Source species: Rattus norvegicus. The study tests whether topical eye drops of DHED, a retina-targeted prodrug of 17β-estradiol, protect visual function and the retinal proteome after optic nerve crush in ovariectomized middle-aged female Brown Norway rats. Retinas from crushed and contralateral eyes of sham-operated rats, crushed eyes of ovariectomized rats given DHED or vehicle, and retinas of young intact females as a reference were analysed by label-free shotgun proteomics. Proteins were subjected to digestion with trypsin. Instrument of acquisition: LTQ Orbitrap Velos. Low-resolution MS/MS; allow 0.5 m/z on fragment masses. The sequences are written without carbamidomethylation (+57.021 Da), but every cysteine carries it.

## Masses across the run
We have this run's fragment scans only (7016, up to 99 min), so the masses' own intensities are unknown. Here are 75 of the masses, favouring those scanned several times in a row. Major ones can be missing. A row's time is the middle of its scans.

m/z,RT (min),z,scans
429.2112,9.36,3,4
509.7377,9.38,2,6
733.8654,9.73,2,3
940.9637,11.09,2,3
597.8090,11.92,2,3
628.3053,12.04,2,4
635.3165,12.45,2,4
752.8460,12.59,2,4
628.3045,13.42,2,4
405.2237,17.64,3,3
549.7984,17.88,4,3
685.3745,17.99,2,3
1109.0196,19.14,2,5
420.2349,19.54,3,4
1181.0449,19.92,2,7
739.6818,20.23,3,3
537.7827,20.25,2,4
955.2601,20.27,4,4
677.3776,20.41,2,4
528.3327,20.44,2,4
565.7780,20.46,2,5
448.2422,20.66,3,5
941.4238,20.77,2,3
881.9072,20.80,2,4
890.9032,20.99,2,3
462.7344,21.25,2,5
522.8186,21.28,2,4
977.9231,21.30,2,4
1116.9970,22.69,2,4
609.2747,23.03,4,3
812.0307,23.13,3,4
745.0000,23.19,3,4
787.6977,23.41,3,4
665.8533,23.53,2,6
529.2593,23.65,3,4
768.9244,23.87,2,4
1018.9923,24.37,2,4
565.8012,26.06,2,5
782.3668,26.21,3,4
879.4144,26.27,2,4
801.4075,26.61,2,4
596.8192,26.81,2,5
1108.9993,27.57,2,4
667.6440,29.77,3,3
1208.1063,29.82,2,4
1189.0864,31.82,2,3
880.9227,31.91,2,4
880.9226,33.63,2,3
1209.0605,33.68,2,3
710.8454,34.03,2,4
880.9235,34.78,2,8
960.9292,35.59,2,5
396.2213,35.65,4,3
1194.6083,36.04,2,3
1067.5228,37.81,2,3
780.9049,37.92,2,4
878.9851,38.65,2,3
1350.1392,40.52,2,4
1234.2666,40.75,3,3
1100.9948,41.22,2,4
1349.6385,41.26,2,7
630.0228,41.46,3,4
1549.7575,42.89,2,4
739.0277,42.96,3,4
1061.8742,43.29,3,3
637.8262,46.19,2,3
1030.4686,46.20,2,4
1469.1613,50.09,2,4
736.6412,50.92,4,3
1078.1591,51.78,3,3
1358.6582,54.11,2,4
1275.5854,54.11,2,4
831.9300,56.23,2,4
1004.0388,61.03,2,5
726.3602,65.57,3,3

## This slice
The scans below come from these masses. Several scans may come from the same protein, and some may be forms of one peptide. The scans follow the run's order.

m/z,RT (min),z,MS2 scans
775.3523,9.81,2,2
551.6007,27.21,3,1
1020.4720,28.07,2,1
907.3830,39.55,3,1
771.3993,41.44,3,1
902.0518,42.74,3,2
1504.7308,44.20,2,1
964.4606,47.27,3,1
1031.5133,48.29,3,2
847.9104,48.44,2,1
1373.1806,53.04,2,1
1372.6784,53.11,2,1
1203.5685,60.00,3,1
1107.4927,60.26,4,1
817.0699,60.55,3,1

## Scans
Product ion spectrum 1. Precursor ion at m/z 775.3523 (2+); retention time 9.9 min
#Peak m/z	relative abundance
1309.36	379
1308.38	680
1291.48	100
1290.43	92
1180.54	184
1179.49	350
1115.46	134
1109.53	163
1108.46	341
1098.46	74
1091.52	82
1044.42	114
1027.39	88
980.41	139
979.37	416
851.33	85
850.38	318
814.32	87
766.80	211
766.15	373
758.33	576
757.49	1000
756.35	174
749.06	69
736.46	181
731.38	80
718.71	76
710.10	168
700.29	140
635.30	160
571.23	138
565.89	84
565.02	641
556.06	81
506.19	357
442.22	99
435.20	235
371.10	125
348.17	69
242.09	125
Leading candidate: LQEAEENTEASNSK (0.99)
Fragment assignments: y12 1308.38, y9 979.37, y12 isotope 1309.36, parent-H2O(2+) 766.15, y5 506.19, y11 1179.49, y10 1108.46, y8 850.38, y4 435.20, y11 isotope 1180.54, y7 736.46, y10 isotope 1109.53, y6 635.30, b6 700.29, y9 isotope 980.41, b5 571.23, b10 1115.46, b2 242.09, b3 371.10, b9 1044.42, y12-NH3 1291.48, b4 442.22, y12-H2O 1290.43, b9-NH3 1027.39, b7 814.32, y8 isotope 851.33, y10-NH3 1091.52, y13(2+) 718.71, b10-NH3 1098.46, y3 348.17

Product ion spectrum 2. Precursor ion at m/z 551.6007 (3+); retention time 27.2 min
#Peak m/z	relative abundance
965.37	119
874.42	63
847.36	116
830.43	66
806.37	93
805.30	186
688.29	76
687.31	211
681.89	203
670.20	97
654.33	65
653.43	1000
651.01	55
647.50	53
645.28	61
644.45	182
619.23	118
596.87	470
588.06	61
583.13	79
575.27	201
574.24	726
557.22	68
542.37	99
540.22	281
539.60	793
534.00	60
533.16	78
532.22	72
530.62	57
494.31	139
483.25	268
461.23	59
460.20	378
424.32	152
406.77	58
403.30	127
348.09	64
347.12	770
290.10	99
Leading candidate: none found

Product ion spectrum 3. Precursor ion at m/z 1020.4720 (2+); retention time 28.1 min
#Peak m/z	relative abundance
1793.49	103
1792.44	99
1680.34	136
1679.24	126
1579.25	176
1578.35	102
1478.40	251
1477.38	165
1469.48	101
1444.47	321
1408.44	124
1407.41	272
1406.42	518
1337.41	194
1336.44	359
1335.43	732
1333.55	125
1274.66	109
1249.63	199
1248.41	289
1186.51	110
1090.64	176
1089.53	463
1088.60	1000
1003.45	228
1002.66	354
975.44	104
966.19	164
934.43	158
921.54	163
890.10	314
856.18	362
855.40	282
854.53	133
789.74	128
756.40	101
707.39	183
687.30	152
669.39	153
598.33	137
Leading candidate: TCSLTAASCPHFCSVLTK (0.99)
Fragment assignments: y9 1088.60, y11 1335.43, y12 1406.42, y9 isotope 1089.53, y11 isotope 1336.44, y16(2+) 890.10, y10 1248.41, y12 isotope 1407.41, y6 707.39, y13 1477.38, b7-H2O 687.30, y7 854.53, y14(2+) 789.74, b12 1333.55, b11 1186.51, b16 isotope 1793.49, y14 1578.35, b16 1792.44

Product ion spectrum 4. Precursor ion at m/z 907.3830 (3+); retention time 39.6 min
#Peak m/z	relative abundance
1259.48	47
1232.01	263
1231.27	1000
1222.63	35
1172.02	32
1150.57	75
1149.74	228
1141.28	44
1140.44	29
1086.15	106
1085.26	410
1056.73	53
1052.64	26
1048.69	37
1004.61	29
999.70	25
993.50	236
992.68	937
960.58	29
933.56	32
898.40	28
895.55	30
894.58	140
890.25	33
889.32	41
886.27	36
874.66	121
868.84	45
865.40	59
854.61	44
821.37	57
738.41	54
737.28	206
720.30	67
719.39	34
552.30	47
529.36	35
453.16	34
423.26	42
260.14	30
Leading candidate: VCYEGQPVGEFICCLQNHPEHM(ox) (0.90)
Fragment assignments: y20(2+) 1231.27, y16(2+) 992.68, y18(2+) 1085.26, y19(2+) 1149.74, b6 737.28, y14(2+) 894.58, y21(3+) 874.66, b6-NH3 720.30, b6 isotope 738.41, y17(2+) 1056.73, b4 552.30, b3 423.26, y4 529.36, b8 933.56, b2 260.14

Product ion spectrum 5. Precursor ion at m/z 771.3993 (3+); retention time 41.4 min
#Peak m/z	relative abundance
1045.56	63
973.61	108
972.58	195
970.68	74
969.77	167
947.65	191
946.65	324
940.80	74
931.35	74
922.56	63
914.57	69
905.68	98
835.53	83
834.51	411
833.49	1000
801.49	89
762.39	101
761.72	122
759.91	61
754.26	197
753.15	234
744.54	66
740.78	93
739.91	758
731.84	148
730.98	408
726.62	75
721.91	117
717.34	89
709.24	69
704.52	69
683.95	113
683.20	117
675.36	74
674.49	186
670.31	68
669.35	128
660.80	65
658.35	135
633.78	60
Leading candidate: ASNTGAGDRFSSDVLPTLLVYK with an M+1 precursor (0.40); ASN(deam)TGAGDRFSSDVLPTLLVYK (0.15)
Fragment assignments for the first candidate: y7 833.49, b15(2+) 739.91, y7 isotope 834.51, b15-H2O(2+) 730.98, y8 946.65, y8 isotope 947.65, y18(2+) 969.77, b14(2+) 683.20, y16(2+) 905.68, b13(2+) 633.78

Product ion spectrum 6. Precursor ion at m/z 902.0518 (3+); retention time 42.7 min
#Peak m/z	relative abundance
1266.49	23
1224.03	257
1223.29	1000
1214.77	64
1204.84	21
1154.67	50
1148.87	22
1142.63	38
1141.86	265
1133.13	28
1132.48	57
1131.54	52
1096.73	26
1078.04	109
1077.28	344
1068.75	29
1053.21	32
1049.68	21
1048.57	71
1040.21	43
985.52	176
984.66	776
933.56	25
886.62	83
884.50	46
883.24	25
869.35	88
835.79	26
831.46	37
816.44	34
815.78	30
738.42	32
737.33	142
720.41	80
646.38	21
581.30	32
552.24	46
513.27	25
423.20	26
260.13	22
Compared with scan 4, the neutral mass is about 15.99 Da lighter. Recurring here: that scan's b2, b3, b4, b6 and b8. Moved by the same mass, divided by the ion's charge: scan 4's y4 to 513.27, y14(2+) to 886.62, y16(2+) to 984.66, y17(2+) to 1048.57, y18(2+) to 1077.28.
Leading candidate: VCYEGQPVGEFICCLQNHPEHM (0.90)
Fragment assignments: y20(2+) 1223.29, y16(2+) 984.66, y18(2+) 1077.28, y19(2+) 1141.86, b6 737.33, y21(3+) 869.35, y14(2+) 886.62, y17(2+) 1048.57, y19-H2O(2+) 1132.48, b4 552.24, b7-H2O 816.44, b6 isotope 738.42, b18(2+) 1096.73, b3 423.20, y4 513.27, b8 933.56, b11 1266.49, b2 260.13

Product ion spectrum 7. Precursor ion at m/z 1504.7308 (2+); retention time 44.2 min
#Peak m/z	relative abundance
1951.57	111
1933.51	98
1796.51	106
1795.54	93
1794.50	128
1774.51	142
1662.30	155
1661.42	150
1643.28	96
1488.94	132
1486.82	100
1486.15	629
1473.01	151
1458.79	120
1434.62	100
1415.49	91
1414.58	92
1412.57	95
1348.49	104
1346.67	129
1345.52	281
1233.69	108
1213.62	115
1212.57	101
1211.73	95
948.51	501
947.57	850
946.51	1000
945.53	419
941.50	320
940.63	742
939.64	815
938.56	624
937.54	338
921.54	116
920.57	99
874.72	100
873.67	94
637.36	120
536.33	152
Leading candidate: no reliable match

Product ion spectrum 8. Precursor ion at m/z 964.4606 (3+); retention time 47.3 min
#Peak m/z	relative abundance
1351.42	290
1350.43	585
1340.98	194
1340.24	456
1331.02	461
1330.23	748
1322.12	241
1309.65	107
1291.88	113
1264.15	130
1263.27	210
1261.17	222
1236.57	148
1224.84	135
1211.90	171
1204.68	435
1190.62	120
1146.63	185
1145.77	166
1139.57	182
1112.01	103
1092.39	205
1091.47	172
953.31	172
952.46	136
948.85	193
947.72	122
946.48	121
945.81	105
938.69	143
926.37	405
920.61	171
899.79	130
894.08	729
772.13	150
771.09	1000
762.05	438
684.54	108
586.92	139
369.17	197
Leading candidate: NPPGFAFVEFEDPRDAADAVRELDGR with an M+1 precursor (0.20); N(deam)PPGFAFVEFEDPRDAADAVRELDGR (0.10)
Fragment assignments for the first candidate: y14(2+) 771.09, b24(2+) 1330.23, y24(3+) 894.08, b12 1350.43, y24(2+) 1340.24, y14-H2O(2+) or b21-H2O(3+) 762.05, y25(3+) 926.37, b12 isotope 1351.42, y22(2+) 1263.27, y11(2+) 586.92, y23(2+) 1291.88

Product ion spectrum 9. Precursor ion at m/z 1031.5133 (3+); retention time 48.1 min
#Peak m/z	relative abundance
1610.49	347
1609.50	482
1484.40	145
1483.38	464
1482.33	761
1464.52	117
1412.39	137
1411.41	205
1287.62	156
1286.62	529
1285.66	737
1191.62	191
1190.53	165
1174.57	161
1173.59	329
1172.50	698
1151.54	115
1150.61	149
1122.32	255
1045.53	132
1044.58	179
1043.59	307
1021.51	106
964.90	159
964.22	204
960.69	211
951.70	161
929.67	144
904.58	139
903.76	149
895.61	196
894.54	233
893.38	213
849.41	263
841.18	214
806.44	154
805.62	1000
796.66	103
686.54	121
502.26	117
Leading candidate: YGKDATNVGDEGGFAPNILENNEALELLK with an M+1 precursor (0.90)
Fragment assignments: y14(2+) 805.62, b15 1482.33, y11 1285.66, y10 1172.50, y11 isotope 1286.62, y14 1609.50, b15 isotope 1483.38, y14 isotope 1610.49, y10 isotope 1173.59, y9 1043.59, b8 849.41, y21(2+) or a11 1122.32, y15(2+) 841.18, b19(2+) 960.69, b14 1411.41, y9 isotope 1044.58, b12-NH3 1190.53, b11 1150.61, b18(2+) 903.76, y8 929.67, b14 isotope 1412.39, y6 686.54, y4 502.26, b11 isotope 1151.54, b10 1021.51

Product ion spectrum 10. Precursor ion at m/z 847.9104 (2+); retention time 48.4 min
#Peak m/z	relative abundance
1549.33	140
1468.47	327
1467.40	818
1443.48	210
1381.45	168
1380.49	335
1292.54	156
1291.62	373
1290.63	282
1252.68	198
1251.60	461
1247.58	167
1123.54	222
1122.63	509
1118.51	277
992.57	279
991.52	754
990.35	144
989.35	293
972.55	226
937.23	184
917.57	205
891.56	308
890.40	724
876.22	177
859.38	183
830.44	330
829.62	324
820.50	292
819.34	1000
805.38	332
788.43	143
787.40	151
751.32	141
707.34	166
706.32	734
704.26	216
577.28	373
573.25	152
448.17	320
Leading candidate: NLSEEMTALEETISK (0.99)
Fragment assignments: y7 819.34, y13 1467.40, y9 991.52, y6 706.32, y8 890.40, y10 1122.63, y11 1251.60, y5 577.28, y12 1380.49, b7 805.38, y13 isotope 1468.47, y4 448.17, y8 isotope 891.56, b9 989.35, y7 isotope 820.50, y9 isotope 992.57, b10 1118.51, y10 isotope 1123.54, b6 704.26, b13-H2O 1443.48, y11 isotope 1252.68, b8-NH3 859.38, b8 876.22, y12 isotope 1381.45, b11 1247.58, y6 isotope 707.34, b5 573.25, b7-H2O 787.40, b9 isotope 990.35

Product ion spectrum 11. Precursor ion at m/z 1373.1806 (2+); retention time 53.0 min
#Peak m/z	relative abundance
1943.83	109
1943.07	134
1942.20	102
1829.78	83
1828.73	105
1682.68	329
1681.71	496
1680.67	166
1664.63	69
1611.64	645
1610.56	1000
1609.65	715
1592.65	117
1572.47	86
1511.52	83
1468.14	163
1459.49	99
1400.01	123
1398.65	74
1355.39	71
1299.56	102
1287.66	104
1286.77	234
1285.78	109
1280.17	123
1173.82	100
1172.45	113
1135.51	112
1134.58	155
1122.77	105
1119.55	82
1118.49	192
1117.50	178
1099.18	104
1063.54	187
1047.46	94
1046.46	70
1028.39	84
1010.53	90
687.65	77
Leading candidate: DATNVGDEGGFAPNNLENKDALELLK with an M+1 precursor (0.85)
Fragment assignments: y14 1610.56, y14 isotope 1611.64, y15 1681.71, y15 isotope 1682.68, b11 1063.54, b12-NH3 1117.50, b12 1134.58, y18 1943.07, y12 1400.01, y10 or y22(2+) 1172.45, b12 isotope 1135.51, y11 1285.78, y21(2+) 1122.77, b25(2+) 1299.56, b15 1459.49, b16 1572.47, b11-NH3 1046.46

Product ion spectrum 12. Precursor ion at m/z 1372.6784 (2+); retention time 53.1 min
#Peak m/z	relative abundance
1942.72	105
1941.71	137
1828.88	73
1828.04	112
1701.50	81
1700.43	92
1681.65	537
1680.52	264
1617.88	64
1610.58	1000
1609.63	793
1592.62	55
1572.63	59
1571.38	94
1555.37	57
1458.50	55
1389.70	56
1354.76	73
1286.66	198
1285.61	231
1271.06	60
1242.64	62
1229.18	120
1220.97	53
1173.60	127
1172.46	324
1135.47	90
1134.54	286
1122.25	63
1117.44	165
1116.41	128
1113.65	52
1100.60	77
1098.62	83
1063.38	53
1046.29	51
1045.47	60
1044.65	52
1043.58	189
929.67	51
Leading candidate: DATNVGDEGGFAPNILENNEALELLK with an M+1 precursor (0.85); DATNVGDEGGFAPNNLENKDALELLK (0.05)
Fragment assignments for the first candidate: y14 1609.63, y10 1172.46, b12 1134.54, y15 1680.52, y11 1285.61, y11 isotope 1286.66, y9 1043.58, b12-NH3 1117.44, y18 1941.71, b12-H2O 1116.41, y10 isotope 1173.60, y16 1828.04, y18 isotope 1942.72, b16 1571.38, b17 1700.43, b12 isotope 1135.47, b17 isotope 1701.50, y16 isotope 1828.88, b15 1458.50, y14-NH3 1592.62, b11 1063.38, y9 isotope 1044.65

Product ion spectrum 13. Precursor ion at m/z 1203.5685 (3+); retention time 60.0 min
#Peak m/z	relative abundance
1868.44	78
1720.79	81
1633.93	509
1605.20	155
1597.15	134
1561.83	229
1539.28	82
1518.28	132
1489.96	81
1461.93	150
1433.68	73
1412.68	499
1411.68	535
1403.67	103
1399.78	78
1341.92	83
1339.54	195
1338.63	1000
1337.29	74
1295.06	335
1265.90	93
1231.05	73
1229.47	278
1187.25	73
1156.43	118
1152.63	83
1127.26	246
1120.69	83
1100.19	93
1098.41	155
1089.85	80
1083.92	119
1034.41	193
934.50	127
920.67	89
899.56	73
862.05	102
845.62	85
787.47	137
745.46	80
Leading candidate: AAAEGSSNVFSMFDQTQIQEFKEAFTVIDQNR (0.90)
Fragment assignments: y22(2+) 1338.63, y23(2+) 1411.68, y28(2+) 1633.93, y21(2+) 1295.06, y20(2+) 1229.47, y26(2+) 1561.83, y17(2+) 1034.41, y18(2+) 1098.41, y27(2+) 1605.20, b9 787.47, b29(2+) or y13 1597.15, y25(2+) 1518.28, b10 934.50, y7 845.62, b12 1152.63, b28(2+) 1539.28, y28(3+) or y18-NH3(2+) 1089.85

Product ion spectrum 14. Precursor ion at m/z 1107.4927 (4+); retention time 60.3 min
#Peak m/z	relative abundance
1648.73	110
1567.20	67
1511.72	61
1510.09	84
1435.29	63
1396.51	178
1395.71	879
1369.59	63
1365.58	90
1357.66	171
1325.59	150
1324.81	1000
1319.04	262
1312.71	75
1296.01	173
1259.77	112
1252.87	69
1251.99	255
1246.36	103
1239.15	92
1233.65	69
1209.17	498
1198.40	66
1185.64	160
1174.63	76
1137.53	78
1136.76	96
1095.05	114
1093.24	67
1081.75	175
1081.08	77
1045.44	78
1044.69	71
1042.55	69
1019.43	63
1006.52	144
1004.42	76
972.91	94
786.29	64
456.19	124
Leading candidate: NQNVSMESEIYDTPENIVHGSGTQLFDHVADCLGDFMEK (0.90)
Fragment assignments: y35(3+) 1324.81, y37(3+) 1395.71, y32(3+) 1209.17, y35-H2O(3+) or y35-NH3(3+) 1319.04, b23(2+) or y33(3+) 1251.99, b29(3+) 1081.75, y34(3+) 1296.01, y10 1185.64, b4 456.19, y29(2+) or b30-H2O(2+) 1648.73, y33-H2O(3+) or y33-NH3(3+) 1246.36, y26(3+) 972.91, y28(2+) 1567.20, b7-NH3 786.29, b9 1019.43, b13 1511.72

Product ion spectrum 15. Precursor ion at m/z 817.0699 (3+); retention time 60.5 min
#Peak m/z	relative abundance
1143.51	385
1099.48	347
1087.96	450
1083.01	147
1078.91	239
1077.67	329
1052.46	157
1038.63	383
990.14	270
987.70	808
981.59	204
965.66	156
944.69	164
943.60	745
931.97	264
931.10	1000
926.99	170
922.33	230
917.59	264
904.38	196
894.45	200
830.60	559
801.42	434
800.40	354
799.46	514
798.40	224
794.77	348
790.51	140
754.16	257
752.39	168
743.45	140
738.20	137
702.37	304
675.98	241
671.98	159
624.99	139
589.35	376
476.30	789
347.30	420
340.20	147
Leading candidate: ELDLSNNCMGDTGVLQLLESLK (0.99)
Fragment assignments: b17(2+) 931.10, b18(2+) 987.70, y4 476.30, y8 943.60, y7 830.60, b15-H2O(2+) 801.42, y3 347.30, y5 589.35, y10 1099.48, b9 1077.67, y6 702.37, y18(2+) 990.14, b14(2+) 754.16, b12(2+) 675.98, y14(2+) 752.39, y8 isotope 944.69, b19(2+) 1052.46, b3-H2O 340.20, y14-H2O(2+) 743.45

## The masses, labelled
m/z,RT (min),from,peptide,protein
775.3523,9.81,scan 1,LQEAEENTEASNSK,Myh13
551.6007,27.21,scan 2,unknown,-
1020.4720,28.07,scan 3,TCSLTAASCPHFCSVLTK,Rnh1
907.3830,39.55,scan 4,VCYEGQPVGEFICCLQNHPEHM(ox),Gpd1
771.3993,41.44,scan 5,ASNTGAGDRFSSDVLPTLLVYK with an M+1 precursor (only a guess),"Pdc, if the peptide is right"
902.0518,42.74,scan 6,VCYEGQPVGEFICCLQNHPEHM,Gpd1
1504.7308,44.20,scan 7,unknown,-
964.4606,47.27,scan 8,NPPGFAFVEFEDPRDAADAVRELDGR with an M+1 precursor (only a guess),"Srsf3, if the peptide is right"
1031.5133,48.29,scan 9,YGKDATNVGDEGGFAPNILENNEALELLK with an M+1 precursor,Eno3
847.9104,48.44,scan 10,NLSEEMTALEETISK,Myh13
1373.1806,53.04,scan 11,DATNVGDEGGFAPNNLENKDALELLK with an M+1 precursor,a variant or close relative of Eno1
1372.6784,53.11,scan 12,DATNVGDEGGFAPNILENNEALELLK with an M+1 precursor,Eno3
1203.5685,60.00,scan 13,AAAEGSSNVFSMFDQTQIQEFKEAFTVIDQNR,Myl11
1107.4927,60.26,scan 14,NQNVSMESEIYDTPENIVHGSGTQLFDHVADCLGDFMEK,Hk1
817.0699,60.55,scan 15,ELDLSNNCMGDTGVLQLLESLK,a variant or close relative of Rnh1

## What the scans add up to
- Scans 1 and 10: 2 peptides of Myosin heavy chain 13 (Myh13, A0A8I6AIQ9). These scans cover residues 1018-1032 and 1423-1436 of its 1961 residues.
- Scans 3 and 15: 2 peptides of Ribonuclease inhibitor (Rnh1, P29315) or of its close relatives.
- Scans 9 and 12: 2 peptides of Beta-enolase (Eno3, P15429). These scans cover residues 200-228 of its 434 residues.